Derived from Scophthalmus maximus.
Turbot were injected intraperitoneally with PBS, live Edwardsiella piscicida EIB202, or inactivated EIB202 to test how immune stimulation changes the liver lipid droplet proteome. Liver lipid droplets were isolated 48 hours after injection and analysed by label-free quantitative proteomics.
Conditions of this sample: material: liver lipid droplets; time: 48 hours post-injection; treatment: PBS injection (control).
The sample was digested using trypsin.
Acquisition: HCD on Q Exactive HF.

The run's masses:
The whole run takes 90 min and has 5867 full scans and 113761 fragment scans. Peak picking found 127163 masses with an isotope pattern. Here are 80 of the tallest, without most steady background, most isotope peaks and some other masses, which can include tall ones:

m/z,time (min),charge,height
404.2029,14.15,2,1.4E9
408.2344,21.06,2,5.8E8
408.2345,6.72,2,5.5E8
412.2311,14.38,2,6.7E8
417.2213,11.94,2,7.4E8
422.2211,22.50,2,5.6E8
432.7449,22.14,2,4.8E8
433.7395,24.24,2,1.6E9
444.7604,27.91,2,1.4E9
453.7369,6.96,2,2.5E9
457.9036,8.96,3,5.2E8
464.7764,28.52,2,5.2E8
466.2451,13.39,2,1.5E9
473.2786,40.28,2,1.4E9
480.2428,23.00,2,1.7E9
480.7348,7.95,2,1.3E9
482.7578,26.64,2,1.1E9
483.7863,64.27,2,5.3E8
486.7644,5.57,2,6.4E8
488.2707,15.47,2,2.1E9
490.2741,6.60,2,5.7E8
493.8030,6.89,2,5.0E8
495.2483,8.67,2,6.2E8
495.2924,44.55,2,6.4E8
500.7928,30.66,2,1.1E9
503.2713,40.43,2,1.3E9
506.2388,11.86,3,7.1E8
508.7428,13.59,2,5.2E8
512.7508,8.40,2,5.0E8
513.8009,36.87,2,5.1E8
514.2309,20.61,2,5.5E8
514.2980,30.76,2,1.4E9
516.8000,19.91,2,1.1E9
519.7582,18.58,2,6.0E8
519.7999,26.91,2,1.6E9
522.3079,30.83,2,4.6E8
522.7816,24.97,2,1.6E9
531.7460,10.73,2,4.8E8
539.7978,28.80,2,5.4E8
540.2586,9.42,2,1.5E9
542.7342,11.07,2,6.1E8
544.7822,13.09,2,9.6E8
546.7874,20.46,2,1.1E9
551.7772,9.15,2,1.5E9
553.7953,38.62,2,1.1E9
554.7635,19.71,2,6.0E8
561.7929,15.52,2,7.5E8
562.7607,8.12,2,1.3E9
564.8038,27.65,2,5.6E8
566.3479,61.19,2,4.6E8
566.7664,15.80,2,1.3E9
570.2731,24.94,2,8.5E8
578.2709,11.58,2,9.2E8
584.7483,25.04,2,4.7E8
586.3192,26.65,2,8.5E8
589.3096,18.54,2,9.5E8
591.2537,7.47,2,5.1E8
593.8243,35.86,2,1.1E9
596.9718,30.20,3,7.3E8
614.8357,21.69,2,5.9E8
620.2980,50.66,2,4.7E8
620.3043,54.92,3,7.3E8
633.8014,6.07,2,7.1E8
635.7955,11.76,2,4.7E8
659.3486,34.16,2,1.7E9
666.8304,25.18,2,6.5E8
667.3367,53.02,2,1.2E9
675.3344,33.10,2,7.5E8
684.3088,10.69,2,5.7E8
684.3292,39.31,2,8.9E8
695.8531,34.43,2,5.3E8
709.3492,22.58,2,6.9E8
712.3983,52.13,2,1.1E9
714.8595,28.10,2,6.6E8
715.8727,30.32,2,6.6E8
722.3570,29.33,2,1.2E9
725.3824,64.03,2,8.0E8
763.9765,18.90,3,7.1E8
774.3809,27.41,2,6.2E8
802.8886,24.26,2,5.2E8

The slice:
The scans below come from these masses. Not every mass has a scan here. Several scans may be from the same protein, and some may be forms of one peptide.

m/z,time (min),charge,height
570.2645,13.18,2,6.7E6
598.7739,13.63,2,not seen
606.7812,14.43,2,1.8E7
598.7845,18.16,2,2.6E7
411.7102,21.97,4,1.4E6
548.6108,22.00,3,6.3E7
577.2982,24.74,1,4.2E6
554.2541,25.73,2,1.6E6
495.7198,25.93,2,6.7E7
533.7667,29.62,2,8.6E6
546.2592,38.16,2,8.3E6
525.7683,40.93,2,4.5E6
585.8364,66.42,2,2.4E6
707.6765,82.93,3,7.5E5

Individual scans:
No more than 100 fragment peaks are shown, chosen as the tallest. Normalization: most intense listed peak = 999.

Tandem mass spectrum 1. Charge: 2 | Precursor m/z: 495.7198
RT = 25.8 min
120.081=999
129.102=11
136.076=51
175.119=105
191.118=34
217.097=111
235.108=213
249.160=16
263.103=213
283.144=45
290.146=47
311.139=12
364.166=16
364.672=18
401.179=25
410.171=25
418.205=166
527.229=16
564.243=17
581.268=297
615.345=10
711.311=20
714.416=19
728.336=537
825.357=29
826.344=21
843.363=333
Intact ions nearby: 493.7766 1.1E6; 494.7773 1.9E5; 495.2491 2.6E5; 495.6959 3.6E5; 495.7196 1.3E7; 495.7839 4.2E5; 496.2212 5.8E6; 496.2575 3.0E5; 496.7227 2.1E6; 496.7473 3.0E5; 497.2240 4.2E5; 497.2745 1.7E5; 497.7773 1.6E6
Rank 1: FDFYQDR
Posterior probability: 0.98
Alternative assignments: none in contention
Matched peaks: 175.119: y1 +R; 290.146: y2 +D; 418.205: y3 +Q; 581.268: y4 +Y; 728.336: y5 +F; 364.672: y5^2; 843.363: y6 +D; 263.103: b2 +FD; 410.171: b3 +F; 401.179: y3-NH3; 564.243: y4-NH3; 711.311: y5-NH3; 825.357: y6-H2O; 826.344: y6-NH3; 235.108: a2; 283.144: internal-FY-CO; 311.139: internal-FY; 120.081: immonium F; 136.076: immonium Y

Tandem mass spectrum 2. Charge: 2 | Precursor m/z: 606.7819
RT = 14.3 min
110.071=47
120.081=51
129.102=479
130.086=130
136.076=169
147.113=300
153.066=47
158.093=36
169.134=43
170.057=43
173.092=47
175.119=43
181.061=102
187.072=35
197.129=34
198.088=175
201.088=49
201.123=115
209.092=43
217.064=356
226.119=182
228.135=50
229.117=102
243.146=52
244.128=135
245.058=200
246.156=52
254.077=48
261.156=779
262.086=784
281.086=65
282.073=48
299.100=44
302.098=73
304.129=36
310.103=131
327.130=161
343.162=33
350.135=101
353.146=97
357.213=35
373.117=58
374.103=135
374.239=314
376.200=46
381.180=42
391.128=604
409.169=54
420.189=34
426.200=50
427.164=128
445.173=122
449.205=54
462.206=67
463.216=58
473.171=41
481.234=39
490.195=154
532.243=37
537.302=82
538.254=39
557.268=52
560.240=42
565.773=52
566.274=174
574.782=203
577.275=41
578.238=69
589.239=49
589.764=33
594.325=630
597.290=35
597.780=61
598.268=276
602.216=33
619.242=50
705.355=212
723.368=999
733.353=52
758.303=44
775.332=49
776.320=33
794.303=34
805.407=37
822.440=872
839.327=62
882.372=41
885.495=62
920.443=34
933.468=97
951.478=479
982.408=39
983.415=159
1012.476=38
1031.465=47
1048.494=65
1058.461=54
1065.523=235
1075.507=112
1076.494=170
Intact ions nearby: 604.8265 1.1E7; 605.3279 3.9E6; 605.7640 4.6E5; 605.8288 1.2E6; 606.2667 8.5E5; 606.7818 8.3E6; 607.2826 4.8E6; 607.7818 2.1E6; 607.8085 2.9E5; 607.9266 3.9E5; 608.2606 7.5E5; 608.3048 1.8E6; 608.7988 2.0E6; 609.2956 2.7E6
Rank 1: M[Oxidation]NEVEGYINK
Posterior probability: 0.99
Alternative assignments: none in contention
Matched peaks: 147.113: y1 +K; 261.156: y2 +N; 374.239: y3 +I; 537.302: y4 +Y; 594.325: y5 +G; 723.368: y6 +E; 822.440: y7 +V; 951.478: y8 +E; 1065.523: y9 +N; 262.086: b2 +M[Oxidation]N; 391.128: b3 +E; 490.195: b4 +V; 619.242: b5 +E; 839.327: b7 +GY; 129.102: y1-H2O; 130.086: y1-NH3; 243.146: y2-H2O; 244.128: y2-NH3; 357.213: y3-NH3; 705.355: y6-H2O; 805.407: y7-NH3; 933.468: y8-H2O; 1048.494: y9-NH3; 198.088: b2-CH4SO; 245.058: b2-NH3; 327.130: b3-CH4SO; 373.117: b3-H2O; 374.103: b3-NH3; 426.200: b4-CH4SO; 473.171: b4-NH3; 602.216: b5-NH3; 574.782: precursor-CH4SO^2; 597.780: precursor-H2O^2; 598.268: precursor-NH3^2; 187.072: internal-EG; 201.123: internal-EV-CO; 228.135: internal-IN; 229.117: internal-EV; 343.162: internal-NEV; 350.135: internal-EGY; 449.205: internal-VEGY; 463.216: internal-EGYI; 136.076: immonium Y

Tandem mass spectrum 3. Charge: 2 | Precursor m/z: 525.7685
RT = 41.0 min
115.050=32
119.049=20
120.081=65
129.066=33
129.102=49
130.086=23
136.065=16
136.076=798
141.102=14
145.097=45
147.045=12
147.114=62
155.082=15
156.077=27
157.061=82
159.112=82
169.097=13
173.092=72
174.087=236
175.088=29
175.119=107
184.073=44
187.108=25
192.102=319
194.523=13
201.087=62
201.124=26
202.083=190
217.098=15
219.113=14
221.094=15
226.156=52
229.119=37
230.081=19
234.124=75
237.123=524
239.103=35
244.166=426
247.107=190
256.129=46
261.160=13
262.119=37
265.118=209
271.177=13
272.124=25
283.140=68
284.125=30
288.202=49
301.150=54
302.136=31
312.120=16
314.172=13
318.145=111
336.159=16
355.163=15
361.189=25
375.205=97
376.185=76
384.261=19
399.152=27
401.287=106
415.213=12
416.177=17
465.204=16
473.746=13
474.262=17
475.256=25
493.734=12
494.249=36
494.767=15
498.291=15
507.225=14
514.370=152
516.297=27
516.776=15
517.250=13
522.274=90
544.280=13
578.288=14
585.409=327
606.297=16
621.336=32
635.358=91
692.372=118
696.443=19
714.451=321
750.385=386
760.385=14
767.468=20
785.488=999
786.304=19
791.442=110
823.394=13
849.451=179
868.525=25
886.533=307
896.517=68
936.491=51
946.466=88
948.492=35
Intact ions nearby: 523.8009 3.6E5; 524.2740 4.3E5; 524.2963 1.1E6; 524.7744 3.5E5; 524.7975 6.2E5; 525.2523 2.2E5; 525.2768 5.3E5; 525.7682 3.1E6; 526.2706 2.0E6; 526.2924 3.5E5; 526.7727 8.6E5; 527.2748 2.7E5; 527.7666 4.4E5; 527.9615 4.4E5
Rank 1: NSVDLFMPK
Posterior probability: 0.99
Alternative assignments: none in contention
Matched peaks: 147.114: y1 +K; 244.166: y2 +P; 375.205: y3 +M; 522.274: y4 +F; 635.358: y5 +L; 750.385: y6 +D; 849.451: y7 +V; 936.491: y8 +S; 202.083: b2 +NS; 301.150: b3 +V; 416.177: b4 +D; 129.102: y1-H2O; 130.086: y1-NH3; 226.156: y2-H2O; 184.073: b2-H2O; 283.140: b3-H2O; 284.125: b3-NH3; 399.152: b4-NH3; 174.087: a2; 517.250: precursor-NH3^2; 302.136: internal-SVD; 376.185: internal-DLF; 475.256: internal-VDLF; 507.225: internal-DLFM; 120.081: immonium F
Probable co-eluting peptide: YTAEALLLR (2+), giving 175.119: y1; 265.118: b2; 288.202: y2; 401.287: y3; 514.370: y4; 585.409: y5; 714.451: y6; 785.488: y7; 886.533: y8

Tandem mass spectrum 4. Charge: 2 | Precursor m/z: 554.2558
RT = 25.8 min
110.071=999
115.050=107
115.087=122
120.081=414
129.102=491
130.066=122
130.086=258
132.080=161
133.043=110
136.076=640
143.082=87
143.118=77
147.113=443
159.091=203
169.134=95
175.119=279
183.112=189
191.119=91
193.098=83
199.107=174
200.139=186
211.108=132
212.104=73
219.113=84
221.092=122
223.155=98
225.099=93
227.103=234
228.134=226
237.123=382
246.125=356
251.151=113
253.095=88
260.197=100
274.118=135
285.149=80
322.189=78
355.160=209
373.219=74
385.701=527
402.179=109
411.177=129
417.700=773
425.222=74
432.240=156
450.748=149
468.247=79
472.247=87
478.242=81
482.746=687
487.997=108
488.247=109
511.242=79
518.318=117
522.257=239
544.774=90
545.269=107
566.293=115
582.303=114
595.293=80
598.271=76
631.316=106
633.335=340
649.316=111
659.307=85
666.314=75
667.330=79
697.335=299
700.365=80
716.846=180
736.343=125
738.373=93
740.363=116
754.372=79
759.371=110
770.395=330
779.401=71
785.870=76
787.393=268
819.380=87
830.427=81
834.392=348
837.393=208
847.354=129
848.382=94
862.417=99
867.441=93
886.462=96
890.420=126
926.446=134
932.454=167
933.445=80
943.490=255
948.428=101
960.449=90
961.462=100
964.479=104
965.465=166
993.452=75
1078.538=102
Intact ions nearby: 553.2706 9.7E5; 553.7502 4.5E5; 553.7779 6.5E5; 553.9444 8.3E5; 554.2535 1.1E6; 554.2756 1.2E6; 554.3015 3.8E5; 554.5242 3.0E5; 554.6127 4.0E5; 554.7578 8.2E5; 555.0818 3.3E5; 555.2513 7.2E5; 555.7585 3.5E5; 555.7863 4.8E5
Rank 1: SWHDM[Oxidation]LFR
Posterior probability: 0.95
Alternative assignments: none in contention
Matched peaks: 175.119: y1 +R; 322.189: y2 +F; 582.303: y4 +M[Oxidation]L; 697.335: y5 +D; 834.392: y6 +H; 417.700: y6^2; 274.118: b2 +SW; 411.177: b3 +H; 633.335: y5-CH4SO; 770.395: y6-CH4SO; 385.701: y6-CH4SO^2; 246.125: a2; 522.257: precursor-CH4SO^2; 110.071: immonium H; 120.081: immonium F; 159.091: immonium W
Probable co-eluting peptide: INPEQLQTSSHFMK (3+), giving 147.113: y1; 228.134: b2; 425.222: y3; 649.316: y5; 736.343: y6; 837.393: y7; 1078.538: y9

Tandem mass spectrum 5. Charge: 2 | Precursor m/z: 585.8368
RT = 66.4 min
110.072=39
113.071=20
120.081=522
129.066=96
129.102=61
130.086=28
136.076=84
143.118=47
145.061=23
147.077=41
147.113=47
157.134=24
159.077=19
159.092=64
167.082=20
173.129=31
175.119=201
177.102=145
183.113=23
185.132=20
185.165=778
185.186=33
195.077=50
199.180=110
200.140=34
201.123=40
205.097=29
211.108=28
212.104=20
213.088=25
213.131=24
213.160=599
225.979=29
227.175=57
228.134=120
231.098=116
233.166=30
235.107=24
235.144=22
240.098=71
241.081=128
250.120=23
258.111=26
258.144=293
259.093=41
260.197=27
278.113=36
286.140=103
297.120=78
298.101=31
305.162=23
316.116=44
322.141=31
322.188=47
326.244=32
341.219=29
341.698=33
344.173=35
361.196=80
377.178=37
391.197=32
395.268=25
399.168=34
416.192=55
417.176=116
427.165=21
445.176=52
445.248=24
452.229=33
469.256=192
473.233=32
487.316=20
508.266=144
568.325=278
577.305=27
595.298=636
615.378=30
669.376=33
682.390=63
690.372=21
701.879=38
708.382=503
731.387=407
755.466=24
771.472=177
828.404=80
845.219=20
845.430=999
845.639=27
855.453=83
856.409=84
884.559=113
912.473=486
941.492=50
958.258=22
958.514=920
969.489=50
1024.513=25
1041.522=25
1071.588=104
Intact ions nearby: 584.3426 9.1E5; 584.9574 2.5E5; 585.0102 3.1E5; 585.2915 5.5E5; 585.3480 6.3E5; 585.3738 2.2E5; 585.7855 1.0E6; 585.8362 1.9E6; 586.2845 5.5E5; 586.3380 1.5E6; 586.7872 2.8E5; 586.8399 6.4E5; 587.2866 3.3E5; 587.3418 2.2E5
Rank 1: VLINYVFFR
Posterior probability: 0.99
Alternative assignments: none in contention
Matched peaks: 175.119: y1 +R; 322.188: y2 +F; 469.256: y3 +F; 568.325: y4 +V; 731.387: y5 +Y; 845.430: y6 +N; 958.514: y7 +I; 213.160: b2 +VL; 326.244: b3 +I; 305.162: y2-NH3; 452.229: y3-NH3; 828.404: y6-NH3; 941.492: y7-NH3; 185.165: a2; 199.180: internal-LI-CO; 200.140: internal-IN-CO; 227.175: internal-LI; 228.134: internal-IN; 250.120: internal-NY-CO; 278.113: internal-NY; 341.219: internal-LIN; 391.197: internal-INY; 120.081: immonium F; 136.076: immonium Y

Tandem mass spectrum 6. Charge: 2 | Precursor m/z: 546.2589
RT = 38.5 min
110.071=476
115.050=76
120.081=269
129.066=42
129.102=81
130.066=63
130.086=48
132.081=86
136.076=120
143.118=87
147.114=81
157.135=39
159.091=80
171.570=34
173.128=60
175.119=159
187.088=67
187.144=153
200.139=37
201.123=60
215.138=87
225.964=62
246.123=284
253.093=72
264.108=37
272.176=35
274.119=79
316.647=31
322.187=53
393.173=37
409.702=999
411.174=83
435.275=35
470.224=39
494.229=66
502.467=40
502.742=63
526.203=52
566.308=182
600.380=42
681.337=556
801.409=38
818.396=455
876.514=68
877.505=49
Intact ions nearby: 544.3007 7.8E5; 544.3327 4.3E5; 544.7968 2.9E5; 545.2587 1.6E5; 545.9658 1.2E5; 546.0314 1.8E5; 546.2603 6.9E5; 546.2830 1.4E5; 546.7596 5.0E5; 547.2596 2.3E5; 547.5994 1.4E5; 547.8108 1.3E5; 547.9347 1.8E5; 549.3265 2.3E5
Relative to scan 4, the neutral mass is about 15.99 Da lighter. The peaks in common include scan 4's b2, b3, y1 and y2. Shifted by that mass, divided by the ion's charge: that scan's y4 to 566.308, y5 to 681.337, y6 to 818.396, y6^2 to 409.702.
Rank 1: SWHDMLFR
Posterior probability: 0.99
Alternative assignments: none in contention
Matched peaks: 175.119: y1 +R; 322.187: y2 +F; 435.275: y3 +L; 566.308: y4 +M; 681.337: y5 +D; 818.396: y6 +H; 409.702: y6^2; 502.742: y7^2 +W; 274.119: b2 +SW; 411.174: b3 +H; 526.203: b4 +D; 494.229: y7-NH3^2; 246.123: a2; 253.093: internal-HD; 110.071: immonium H; 120.081: immonium F; 159.091: immonium W

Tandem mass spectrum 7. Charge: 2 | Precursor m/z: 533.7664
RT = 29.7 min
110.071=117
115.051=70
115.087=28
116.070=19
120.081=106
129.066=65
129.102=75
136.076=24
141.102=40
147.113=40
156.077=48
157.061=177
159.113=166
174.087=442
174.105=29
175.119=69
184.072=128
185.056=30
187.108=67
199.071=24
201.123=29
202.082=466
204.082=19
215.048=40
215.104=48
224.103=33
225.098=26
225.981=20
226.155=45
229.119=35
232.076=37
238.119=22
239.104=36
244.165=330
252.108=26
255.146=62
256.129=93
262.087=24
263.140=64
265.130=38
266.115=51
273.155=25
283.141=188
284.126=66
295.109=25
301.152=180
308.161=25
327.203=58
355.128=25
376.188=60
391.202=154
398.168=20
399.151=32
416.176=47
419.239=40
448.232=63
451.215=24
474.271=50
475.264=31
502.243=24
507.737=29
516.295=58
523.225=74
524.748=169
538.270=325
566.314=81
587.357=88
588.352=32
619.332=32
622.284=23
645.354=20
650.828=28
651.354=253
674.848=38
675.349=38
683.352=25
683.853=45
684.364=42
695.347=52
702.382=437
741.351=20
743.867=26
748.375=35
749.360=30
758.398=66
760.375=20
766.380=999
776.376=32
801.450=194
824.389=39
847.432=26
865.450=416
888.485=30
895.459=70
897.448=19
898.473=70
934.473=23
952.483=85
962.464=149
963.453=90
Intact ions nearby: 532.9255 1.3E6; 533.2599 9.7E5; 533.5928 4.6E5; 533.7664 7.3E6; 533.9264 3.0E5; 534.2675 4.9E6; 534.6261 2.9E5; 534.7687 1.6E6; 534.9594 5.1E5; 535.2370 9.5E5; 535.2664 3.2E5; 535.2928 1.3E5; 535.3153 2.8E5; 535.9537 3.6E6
Compared with scan 3, the neutral mass is about 16.00 Da heavier. Recurring here: that scan's b2, b3, b4, y1 and y2. Moved by the same mass: scan 3's y3 to 391.202, y4 to 538.270, y5 to 651.354, y6 to 766.380, y7 to 865.450.
Rank 1: NSVDLFM[Oxidation]PK
Posterior probability: 0.99
Alternative assignments: none in contention
Matched peaks: 147.113: y1 +K; 244.165: y2 +P; 391.202: y3 +M[Oxidation]; 538.270: y4 +F; 651.354: y5 +L; 766.380: y6 +D; 865.450: y7 +V; 952.483: y8 +S; 202.082: b2 +NS; 301.152: b3 +V; 416.176: b4 +D; 129.102: y1-H2O; 226.155: y2-H2O; 327.203: y3-CH4SO; 474.271: y4-CH4SO; 587.357: y5-CH4SO; 702.382: y6-CH4SO; 748.375: y6-H2O; 749.360: y6-NH3; 801.450: y7-CH4SO; 847.432: y7-H2O; 888.485: y8-CH4SO; 934.473: y8-H2O; 184.072: b2-H2O; 185.056: b2-NH3; 283.141: b3-H2O; 284.126: b3-NH3; 398.168: b4-H2O; 399.151: b4-NH3; 174.087: a2; 273.155: a3; 159.113: internal-SV-CO; 187.108: internal-SV; 201.123: internal-DL-CO; 215.104: internal-VD; 229.119: internal-DL; 295.109: internal-FM[Oxidation]; 376.188: internal-DLF; 523.225: internal-DLFM[Oxidation]; 120.081: immonium F

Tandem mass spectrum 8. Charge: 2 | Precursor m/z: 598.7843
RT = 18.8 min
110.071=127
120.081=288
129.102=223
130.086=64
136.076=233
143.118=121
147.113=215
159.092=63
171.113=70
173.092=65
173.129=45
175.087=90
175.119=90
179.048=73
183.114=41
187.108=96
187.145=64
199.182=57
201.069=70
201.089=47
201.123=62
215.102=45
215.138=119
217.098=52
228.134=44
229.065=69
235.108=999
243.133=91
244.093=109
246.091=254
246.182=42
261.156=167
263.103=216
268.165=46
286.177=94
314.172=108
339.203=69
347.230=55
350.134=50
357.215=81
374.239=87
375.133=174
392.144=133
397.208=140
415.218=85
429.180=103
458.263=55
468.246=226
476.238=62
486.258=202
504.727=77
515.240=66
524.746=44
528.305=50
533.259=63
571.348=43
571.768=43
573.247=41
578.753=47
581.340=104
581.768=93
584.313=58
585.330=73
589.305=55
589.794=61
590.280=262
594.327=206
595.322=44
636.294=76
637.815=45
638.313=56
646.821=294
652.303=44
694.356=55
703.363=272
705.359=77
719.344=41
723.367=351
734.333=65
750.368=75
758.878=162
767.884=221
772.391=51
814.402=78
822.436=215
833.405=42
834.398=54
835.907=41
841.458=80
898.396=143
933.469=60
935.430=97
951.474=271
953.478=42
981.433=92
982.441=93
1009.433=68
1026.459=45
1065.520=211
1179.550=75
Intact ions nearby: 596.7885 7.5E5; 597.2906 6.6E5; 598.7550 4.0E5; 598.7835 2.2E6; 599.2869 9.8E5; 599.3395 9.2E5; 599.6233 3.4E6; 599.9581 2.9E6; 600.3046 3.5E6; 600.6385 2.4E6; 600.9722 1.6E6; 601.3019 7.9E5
Relative to scan 2, this peptide measures about 16.00 Da lighter. The peaks in common include scan 2's y1, y2, y3, y5, y6, y7, y8 and y9. Shifted by that mass: scan 2's b2 to 246.091, b3 to 375.133.
Rank 1: MNEVEGYINK
Posterior probability: 0.99
Alternative assignments: none in contention
Matched peaks: 147.113: y1 +K; 261.156: y2 +N; 374.239: y3 +I; 594.327: y5 +GY; 723.367: y6 +E; 822.436: y7 +V; 951.474: y8 +E; 476.238: y8^2; 1065.520: y9 +N; 533.259: y9^2; 246.091: b2 +MN; 375.133: b3 +E; 129.102: y1-H2O; 130.086: y1-NH3; 357.215: y3-NH3; 705.359: y6-H2O; 933.469: y8-H2O; 524.746: y9-NH3^2; 229.065: b2-NH3; 350.134: internal-EGY; 136.076: immonium Y

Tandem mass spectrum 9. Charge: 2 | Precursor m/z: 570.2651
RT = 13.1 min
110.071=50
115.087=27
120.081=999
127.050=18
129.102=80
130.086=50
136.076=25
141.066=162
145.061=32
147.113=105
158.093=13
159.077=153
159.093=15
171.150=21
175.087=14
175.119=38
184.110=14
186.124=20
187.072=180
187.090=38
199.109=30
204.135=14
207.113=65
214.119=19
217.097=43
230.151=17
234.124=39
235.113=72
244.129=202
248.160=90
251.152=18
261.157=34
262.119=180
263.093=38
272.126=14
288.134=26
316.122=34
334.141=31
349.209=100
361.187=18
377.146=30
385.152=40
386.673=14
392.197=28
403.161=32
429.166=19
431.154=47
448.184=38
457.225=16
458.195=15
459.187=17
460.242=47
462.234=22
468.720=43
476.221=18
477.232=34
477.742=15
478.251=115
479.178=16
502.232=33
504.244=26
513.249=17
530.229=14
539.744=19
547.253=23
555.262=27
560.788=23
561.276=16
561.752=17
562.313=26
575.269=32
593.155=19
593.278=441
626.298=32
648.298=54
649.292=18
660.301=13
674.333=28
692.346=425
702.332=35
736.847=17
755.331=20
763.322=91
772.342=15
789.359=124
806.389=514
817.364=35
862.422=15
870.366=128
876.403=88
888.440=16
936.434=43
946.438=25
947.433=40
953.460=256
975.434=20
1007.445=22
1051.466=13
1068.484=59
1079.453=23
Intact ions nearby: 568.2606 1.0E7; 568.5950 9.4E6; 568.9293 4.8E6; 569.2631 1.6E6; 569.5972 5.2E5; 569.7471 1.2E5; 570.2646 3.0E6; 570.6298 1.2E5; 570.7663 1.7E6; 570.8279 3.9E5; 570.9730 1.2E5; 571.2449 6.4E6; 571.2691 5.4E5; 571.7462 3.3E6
Rank 1: ADFNVDETTK
Posterior probability: 0.99
Alternative assignments: none in contention
Matched peaks: 147.113: y1 +K; 248.160: y2 +T; 349.209: y3 +T; 478.251: y4 +E; 593.278: y5 +D; 692.346: y6 +V; 806.389: y7 +N; 953.460: y8 +F; 477.232: y8^2; 1068.484: y9 +D; 187.072: b2 +AD; 334.141: b3 +F; 448.184: b4 +N; 547.253: b5 +V; 129.102: y1-H2O; 130.086: y1-NH3; 230.151: y2-H2O; 460.242: y4-H2O; 575.269: y5-H2O; 288.134: y5-H2O^2; 674.333: y6-H2O; 789.359: y7-NH3; 936.434: y8-NH3; 468.720: y8-NH3^2; 1051.466: y9-NH3; 431.154: b4-NH3; 530.229: b5-NH3; 159.077: a2; 561.752: precursor-NH3^2; 186.124: internal-NV-CO; 214.119: internal-NV; 234.124: internal-FN-CO; 262.119: internal-FN; 361.187: internal-FNV; 377.146: internal-DFN; 120.081: immonium F

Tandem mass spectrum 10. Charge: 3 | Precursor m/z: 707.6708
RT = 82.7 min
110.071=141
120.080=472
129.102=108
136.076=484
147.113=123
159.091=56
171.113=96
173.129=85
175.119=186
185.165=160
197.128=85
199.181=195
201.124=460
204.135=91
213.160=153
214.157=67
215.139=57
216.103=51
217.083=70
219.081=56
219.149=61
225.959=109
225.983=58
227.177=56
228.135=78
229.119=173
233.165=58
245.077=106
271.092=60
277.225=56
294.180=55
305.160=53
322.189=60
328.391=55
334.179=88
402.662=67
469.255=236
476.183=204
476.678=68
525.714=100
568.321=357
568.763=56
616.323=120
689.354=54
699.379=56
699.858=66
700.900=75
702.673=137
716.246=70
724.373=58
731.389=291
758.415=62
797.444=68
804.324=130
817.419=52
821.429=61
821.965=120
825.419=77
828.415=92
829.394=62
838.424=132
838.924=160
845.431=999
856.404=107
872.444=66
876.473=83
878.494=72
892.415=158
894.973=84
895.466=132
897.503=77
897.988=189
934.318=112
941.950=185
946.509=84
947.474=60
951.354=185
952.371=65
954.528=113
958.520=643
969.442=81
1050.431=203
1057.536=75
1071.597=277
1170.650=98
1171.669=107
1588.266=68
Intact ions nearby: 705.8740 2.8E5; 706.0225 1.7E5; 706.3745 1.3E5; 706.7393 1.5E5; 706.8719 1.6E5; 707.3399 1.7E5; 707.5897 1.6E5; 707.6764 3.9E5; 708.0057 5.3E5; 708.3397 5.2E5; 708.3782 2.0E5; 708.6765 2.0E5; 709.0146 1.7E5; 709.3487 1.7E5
Relative to scan 5, this peptide measures about 950.33 Da heavier. Recurring here: that scan's y1, y2, y3, y4, y5, y6 and y7.
Rank 1: DLNNEM[Oxidation]AM[Oxidation]VLINYVFFR
Posterior probability: 0.90
Alternative assignments: none in contention
Matched peaks: 175.119: y1 +R; 322.189: y2 +F; 469.255: y3 +F; 568.321: y4 +V; 731.389: y5 +Y; 845.431: y6 +N; 958.520: y7 +I; 1071.597: y8 +L; 1170.650: y9 +V; 229.119: b2 +DL; 804.324: b7; 951.354: b8 +M[Oxidation]; 1050.431: b9 +V; 305.160: y2-NH3; 828.415: y6-NH3; 716.246: b6-NH3; 934.318: b8-NH3; 201.124: a2; 185.165: internal-VL-CO; 199.181: internal-LI-CO; 213.160: internal-VL; 219.081: internal-M[Oxidation]A; 227.177: internal-LI; 228.135: internal-LN; 120.080: immonium F; 136.076: immonium Y

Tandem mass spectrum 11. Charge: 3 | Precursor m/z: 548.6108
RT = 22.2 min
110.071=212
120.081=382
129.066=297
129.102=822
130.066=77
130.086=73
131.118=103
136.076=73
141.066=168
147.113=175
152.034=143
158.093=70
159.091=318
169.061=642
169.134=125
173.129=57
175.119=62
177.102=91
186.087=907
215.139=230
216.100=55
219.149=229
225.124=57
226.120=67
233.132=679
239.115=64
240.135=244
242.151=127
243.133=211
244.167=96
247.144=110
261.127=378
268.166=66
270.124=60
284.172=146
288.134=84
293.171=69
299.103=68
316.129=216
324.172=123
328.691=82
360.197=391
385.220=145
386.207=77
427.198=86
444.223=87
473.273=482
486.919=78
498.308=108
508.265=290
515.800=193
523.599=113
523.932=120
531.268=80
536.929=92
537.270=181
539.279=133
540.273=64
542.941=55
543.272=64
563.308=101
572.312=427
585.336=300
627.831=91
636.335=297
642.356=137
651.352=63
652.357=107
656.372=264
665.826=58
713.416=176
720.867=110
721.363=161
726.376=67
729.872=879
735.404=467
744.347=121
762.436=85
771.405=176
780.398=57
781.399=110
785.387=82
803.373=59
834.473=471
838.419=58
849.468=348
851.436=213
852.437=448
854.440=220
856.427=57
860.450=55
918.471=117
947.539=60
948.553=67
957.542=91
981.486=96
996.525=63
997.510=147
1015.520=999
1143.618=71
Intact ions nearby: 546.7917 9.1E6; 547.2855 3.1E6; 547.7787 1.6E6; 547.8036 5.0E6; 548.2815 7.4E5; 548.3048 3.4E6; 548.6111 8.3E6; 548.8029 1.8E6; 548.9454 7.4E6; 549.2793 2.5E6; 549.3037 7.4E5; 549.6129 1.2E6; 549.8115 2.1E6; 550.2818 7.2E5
Rank 1: GQWEKPFDASLTHK
Posterior probability: 0.99
Alternative assignments: none in contention
Matched peaks: 147.113: y1 +K; 284.172: y2 +H; 385.220: y3 +T; 498.308: y4 +L; 585.336: y5 +S; 293.171: y5^2; 656.372: y6 +A; 328.691: y6^2; 771.405: y7 +D; 386.207: y7^2; 918.471: y8 +F; 1015.520: y9 +P; 508.265: y9^2; 1143.618: y10 +K; 572.312: y10^2; 729.872: y12^2 +WE; 486.919: y12^3; 186.087: b2 +GQ; 129.102: y1-H2O; 130.086: y1-NH3; 997.510: y9-H2O; 563.308: y10-H2O^2; 627.831: y11-H2O^2; 720.867: y12-H2O^2; 721.363: y12-NH3^2; 785.387: y13-NH3^2; 169.061: b2-NH3; 158.093: a2; 542.941: precursor-NH3^3; 215.139: internal-LT; 239.115: internal-TH; 288.134: internal-WE-CO; 316.129: internal-WE; 444.223: internal-WEK; 110.071: immonium H; 120.081: immonium F; 159.091: immonium W; 543.272: precursor-NH3^3 iso1
Probable co-eluting peptide: M[Oxidation]LVVYPQTK (2+), giving 261.127: b2; 360.197: b3; 473.273: y4; 636.335: y5; 735.404: y6; 834.473: y7

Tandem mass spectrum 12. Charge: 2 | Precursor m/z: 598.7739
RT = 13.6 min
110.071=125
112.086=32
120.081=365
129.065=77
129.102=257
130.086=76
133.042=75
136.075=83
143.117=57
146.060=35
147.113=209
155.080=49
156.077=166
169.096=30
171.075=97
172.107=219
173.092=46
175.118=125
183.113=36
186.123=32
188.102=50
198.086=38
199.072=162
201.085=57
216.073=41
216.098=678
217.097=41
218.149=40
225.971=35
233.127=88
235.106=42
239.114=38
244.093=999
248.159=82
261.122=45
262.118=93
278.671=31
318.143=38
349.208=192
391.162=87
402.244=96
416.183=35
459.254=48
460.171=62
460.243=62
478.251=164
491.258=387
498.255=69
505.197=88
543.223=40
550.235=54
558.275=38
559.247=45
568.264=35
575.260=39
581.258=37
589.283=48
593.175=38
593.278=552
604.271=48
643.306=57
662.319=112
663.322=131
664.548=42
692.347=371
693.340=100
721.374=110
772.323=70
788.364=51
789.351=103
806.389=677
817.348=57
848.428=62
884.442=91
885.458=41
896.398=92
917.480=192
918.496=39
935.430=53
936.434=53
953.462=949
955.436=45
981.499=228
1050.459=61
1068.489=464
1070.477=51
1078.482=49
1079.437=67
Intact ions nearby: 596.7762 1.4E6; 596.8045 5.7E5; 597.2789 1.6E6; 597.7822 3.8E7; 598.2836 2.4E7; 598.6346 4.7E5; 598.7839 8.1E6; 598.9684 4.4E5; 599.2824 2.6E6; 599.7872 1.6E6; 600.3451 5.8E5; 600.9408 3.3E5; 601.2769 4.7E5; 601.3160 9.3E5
Against scan 9, this peptide measures about 57.02 Da heavier. The peaks in common include that scan's y2, y3, y4, y5, y6, y7, y8 and y9. Shifted by that mass: scan 9's b2 to 244.093, b3 to 391.162, b5 to 604.271.
Rank 1: [Carbamidomethyl]-ADFNVDETTK
Posterior probability: 0.85
Alternative assignments: none in contention
Matched peaks: 147.113: y1 +K; 248.159: y2 +T; 349.208: y3 +T; 478.251: y4 +E; 593.278: y5 +D; 692.347: y6 +V; 806.389: y7 +N; 953.462: y8 +F; 1068.489: y9 +D; 129.065: b1 +[Carbamidomethyl]-A; 244.093: b2 +D; 391.162: b3 +F; 604.271: b5 +NV; 129.102: y1-H2O; 130.086: y1-NH3; 460.243: y4-H2O; 936.434: y8-NH3; 216.098: a2; 262.118: internal-FN; 120.081: immonium F

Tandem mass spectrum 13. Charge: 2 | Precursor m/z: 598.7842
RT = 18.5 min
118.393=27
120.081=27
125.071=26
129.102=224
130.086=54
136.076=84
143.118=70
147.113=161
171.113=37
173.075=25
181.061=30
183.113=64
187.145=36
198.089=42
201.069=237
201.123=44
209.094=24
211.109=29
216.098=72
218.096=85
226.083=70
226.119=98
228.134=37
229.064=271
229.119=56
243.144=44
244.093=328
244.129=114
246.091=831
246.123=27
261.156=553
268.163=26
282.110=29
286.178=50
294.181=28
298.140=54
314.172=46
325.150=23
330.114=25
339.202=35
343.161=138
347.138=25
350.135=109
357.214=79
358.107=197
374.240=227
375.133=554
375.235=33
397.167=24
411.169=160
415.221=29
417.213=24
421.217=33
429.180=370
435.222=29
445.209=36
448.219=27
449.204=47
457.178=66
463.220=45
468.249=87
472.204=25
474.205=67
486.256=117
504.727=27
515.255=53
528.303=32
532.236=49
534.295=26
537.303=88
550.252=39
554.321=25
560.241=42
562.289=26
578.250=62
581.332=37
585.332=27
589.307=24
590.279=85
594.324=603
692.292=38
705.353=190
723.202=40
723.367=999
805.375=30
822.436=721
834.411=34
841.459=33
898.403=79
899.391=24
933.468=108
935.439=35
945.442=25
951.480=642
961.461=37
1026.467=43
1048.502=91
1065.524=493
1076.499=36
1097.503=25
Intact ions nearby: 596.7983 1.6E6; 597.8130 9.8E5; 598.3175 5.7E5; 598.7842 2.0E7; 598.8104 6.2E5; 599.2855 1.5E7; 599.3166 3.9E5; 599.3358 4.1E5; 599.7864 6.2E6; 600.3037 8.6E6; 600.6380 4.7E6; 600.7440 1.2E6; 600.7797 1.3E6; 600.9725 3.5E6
The same precursor as scan 8 and at about the same time. Shared peaks include that scan's y1, y2, y3, y5, y6, y7, y8 and y9.
Rank 1: MNEVEGYINK
Posterior probability: 0.99
Alternative assignments: none in contention
Matched peaks: 147.113: y1 +K; 261.156: y2 +N; 374.240: y3 +I; 537.303: y4 +Y; 594.324: y5 +G; 723.367: y6 +E; 822.436: y7 +V; 951.480: y8 +E; 1065.524: y9 +N; 246.091: b2 +MN; 375.133: b3 +E; 474.205: b4 +V; 129.102: y1-H2O; 130.086: y1-NH3; 243.144: y2-H2O; 244.129: y2-NH3; 357.214: y3-NH3; 705.353: y6-H2O; 933.468: y8-H2O; 1048.502: y9-NH3; 229.064: b2-NH3; 358.107: b3-NH3; 457.178: b4-NH3; 218.096: a2; 347.138: a3; 201.123: internal-EV-CO; 211.109: internal-EV-H2O; 216.098: internal-NE-CO; 226.083: internal-NE-H2O; 228.134: internal-IN; 229.119: internal-EV; 244.093: internal-NE; 325.150: internal-NEV-H2O; 343.161: internal-NEV; 350.135: internal-EGY; 448.219: internal-GYIN; 449.204: internal-VEGY; 463.220: internal-EGYI; 472.204: internal-NEVE; 136.076: immonium Y

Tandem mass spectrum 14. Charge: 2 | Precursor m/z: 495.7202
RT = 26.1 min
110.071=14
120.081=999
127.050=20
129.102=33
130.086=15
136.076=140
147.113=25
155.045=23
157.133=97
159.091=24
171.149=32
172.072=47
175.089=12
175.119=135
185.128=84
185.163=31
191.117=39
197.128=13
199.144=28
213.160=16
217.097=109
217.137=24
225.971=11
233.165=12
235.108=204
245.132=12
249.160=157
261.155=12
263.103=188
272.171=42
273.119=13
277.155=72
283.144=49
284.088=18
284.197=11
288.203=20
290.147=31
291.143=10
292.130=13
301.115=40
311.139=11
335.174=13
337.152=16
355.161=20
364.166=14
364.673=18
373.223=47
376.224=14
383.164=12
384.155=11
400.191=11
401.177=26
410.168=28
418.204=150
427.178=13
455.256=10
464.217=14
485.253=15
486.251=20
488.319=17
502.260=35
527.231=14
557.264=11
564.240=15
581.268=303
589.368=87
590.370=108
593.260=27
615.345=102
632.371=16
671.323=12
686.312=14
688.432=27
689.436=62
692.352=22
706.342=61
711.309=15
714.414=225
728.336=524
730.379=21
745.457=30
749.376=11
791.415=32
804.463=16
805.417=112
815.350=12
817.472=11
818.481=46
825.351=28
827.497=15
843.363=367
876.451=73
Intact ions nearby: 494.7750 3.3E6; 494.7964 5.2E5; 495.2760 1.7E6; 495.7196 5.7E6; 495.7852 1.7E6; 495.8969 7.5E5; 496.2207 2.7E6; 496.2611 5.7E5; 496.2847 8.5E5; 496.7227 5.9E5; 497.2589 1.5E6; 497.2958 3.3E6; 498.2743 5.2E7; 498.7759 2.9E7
Same precursor as scan 1 and at about the same time. Recurring here: scan 1's b3, y1, y2, y3, y4, y5, y5^2 and y6.
Rank 1: FDFYQDR
Posterior probability: 0.95
Alternative assignments: none in contention
Matched peaks: 175.119: y1 +R; 290.147: y2 +D; 418.204: y3 +Q; 581.268: y4 +Y; 728.336: y5 +F; 364.673: y5^2; 843.363: y6 +D; 263.103: b2 +FD; 410.168: b3 +F; 273.119: y2-NH3; 400.191: y3-H2O; 401.177: y3-NH3; 564.240: y4-NH3; 711.309: y5-NH3; 825.351: y6-H2O; 235.108: a2; 283.144: internal-FY-CO; 292.130: internal-YQ; 311.139: internal-FY; 120.081: immonium F; 136.076: immonium Y
Probable co-eluting peptide: GNEVTSILR (2+), giving 172.072: b2; 288.203: y2; 301.115: b3; 488.319: y4; 589.368: y5; 688.432: y6; 817.472: y7

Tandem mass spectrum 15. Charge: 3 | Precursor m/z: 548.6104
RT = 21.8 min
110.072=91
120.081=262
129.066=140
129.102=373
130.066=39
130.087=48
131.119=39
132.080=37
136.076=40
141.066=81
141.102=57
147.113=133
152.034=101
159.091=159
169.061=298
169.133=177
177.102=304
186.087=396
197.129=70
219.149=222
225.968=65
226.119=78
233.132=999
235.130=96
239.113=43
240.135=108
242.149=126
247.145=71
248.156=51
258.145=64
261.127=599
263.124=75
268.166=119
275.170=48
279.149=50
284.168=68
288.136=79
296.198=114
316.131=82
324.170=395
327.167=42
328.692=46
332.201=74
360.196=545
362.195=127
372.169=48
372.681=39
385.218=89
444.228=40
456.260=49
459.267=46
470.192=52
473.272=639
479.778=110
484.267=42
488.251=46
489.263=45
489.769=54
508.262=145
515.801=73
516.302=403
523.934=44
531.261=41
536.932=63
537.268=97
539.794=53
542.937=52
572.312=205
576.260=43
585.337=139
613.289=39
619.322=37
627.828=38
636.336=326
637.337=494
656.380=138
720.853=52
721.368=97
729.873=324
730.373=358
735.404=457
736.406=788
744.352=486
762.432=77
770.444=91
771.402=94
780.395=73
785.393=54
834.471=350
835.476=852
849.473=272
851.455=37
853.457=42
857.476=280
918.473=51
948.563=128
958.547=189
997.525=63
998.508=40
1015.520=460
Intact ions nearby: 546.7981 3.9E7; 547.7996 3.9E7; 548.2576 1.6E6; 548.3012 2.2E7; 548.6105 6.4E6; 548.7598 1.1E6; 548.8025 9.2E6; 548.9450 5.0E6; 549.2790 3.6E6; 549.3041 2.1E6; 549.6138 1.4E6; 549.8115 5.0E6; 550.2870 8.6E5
The same precursor as scan 11 and at about the same time. Shared peaks include scan 11's y6, y6^2, y7, y8, y9, y9^2, y10^2 and y12^2.
Rank 1: GQWEKPFDASLTHK
Posterior probability: 0.99
Alternative assignments: none in contention
Matched peaks: 147.113: y1 +K; 284.168: y2 +H; 385.218: y3 +T; 585.337: y5 +SL; 656.380: y6 +A; 328.692: y6^2; 771.402: y7 +D; 918.473: y8 +F; 1015.520: y9 +P; 508.262: y9^2; 572.312: y10^2 +K; 729.873: y12^2 +WE; 186.087: b2 +GQ; 372.169: b3 +W; 129.102: y1-H2O; 130.087: y1-NH3; 997.525: y9-H2O; 998.508: y9-NH3; 627.828: y11-H2O^2; 721.368: y12-NH3^2; 785.393: y13-NH3^2; 169.061: b2-NH3; 542.937: precursor-NH3^3; 444.228: internal-WEK; 488.251: internal-KPFD; 110.072: immonium H; 120.081: immonium F; 159.091: immonium W; 730.373: y12^2 iso1
Probable co-eluting peptide: M[Oxidation]LVVYPQTK (2+), giving 261.127: b2; 360.196: b3; 459.267: b4; 473.272: y4; 636.336: y5; 735.404: y6; 834.471: y7

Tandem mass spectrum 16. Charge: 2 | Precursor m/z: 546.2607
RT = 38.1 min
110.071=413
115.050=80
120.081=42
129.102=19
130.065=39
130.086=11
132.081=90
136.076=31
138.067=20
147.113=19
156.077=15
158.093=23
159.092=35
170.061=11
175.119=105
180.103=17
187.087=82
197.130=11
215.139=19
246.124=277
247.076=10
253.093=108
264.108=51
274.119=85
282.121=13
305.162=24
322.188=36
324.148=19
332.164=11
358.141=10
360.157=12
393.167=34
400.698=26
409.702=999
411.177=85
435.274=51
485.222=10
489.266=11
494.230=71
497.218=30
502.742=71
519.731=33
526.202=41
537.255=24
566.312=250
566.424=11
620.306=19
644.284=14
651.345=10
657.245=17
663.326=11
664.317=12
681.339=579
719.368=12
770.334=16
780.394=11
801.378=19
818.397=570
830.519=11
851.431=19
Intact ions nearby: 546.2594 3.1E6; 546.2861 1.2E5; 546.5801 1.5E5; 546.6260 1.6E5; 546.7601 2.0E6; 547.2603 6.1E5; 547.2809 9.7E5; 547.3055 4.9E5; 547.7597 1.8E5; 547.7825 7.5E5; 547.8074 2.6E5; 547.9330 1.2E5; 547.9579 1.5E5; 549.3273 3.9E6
The same precursor as scan 6 and at about the same time. Shared peaks include that scan's y1, y2, y3, y4, y5, y6, y6^2 and y7^2.
Rank 1: SWHDMLFR
Posterior probability: 0.99
Alternative assignments: none in contention
Matched peaks: 175.119: y1 +R; 322.188: y2 +F; 435.274: y3 +L; 566.312: y4 +M; 681.339: y5 +D; 818.397: y6 +H; 409.702: y6^2; 502.742: y7^2 +W; 274.119: b2 +SW; 411.177: b3 +H; 526.202: b4 +D; 657.245: b5 +M; 770.334: b6 +L; 158.093: y1-NH3; 305.162: y2-NH3; 663.326: y5-H2O; 664.317: y5-NH3; 332.164: y5-H2O^2; 801.378: y6-NH3; 400.698: y6-H2O^2; 494.230: y7-NH3^2; 393.167: b3-H2O; 246.124: a2; 537.255: precursor-H2O^2; 247.076: internal-DM; 253.093: internal-HD; 324.148: internal-WH; 360.157: internal-DML; 497.218: internal-HDML; 110.071: immonium H; 120.081: immonium F; 159.092: immonium W

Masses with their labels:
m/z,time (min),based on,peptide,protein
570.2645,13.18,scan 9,ADFNVDETTK,Serpin domain-containing protein (A0A6A4RMV6)
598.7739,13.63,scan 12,[Carbamidomethyl]-ADFNVDETTK,Serpin domain-containing protein (A0A6A4RMV6)
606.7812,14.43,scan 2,M[Oxidation]NEVEGYINK,Serpin domain-containing protein (A0A6A4RMV6)
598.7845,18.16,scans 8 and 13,MNEVEGYINK,Serpin domain-containing protein (A0A6A4RMV6)
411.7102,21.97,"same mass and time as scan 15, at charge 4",GQWEKPFDASLTHK,Serpin domain-containing protein (A0A6A4RMV6)
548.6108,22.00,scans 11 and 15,GQWEKPFDASLTHK,Serpin domain-containing protein (A0A6A4RMV6)
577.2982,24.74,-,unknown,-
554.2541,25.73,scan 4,SWHDM[Oxidation]LFR,Serpin domain-containing protein (A0A6A4RMV6)
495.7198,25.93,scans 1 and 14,FDFYQDR,Serpin domain-containing protein (A0A6A4RMV6)
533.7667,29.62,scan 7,NSVDLFM[Oxidation]PK,Serpin domain-containing protein (A0A6A4RMV6)
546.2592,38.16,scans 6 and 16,SWHDMLFR,Serpin domain-containing protein (A0A6A4RMV6)
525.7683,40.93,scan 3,NSVDLFMPK,Serpin domain-containing protein (A0A6A4RMV6)
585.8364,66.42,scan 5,VLINYVFFR,Serpin domain-containing protein (A0A6A4RMV6)
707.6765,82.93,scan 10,DLNNEM[Oxidation]AM[Oxidation]VLINYVFFR,Serpin domain-containing protein (A0A6A4RMV6)

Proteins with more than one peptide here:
- Scans 1, 2, 3, 4, 5, 6, 7, 8, 9, 10, 11, 12, 13, 14, 15 and 16: 8 peptides of Serpin domain-containing protein (F2P81_023823, A0A6A4RMV6). These scans cover residues 319-359, 371-377, 404-413 and 418-434 of its 538 residues.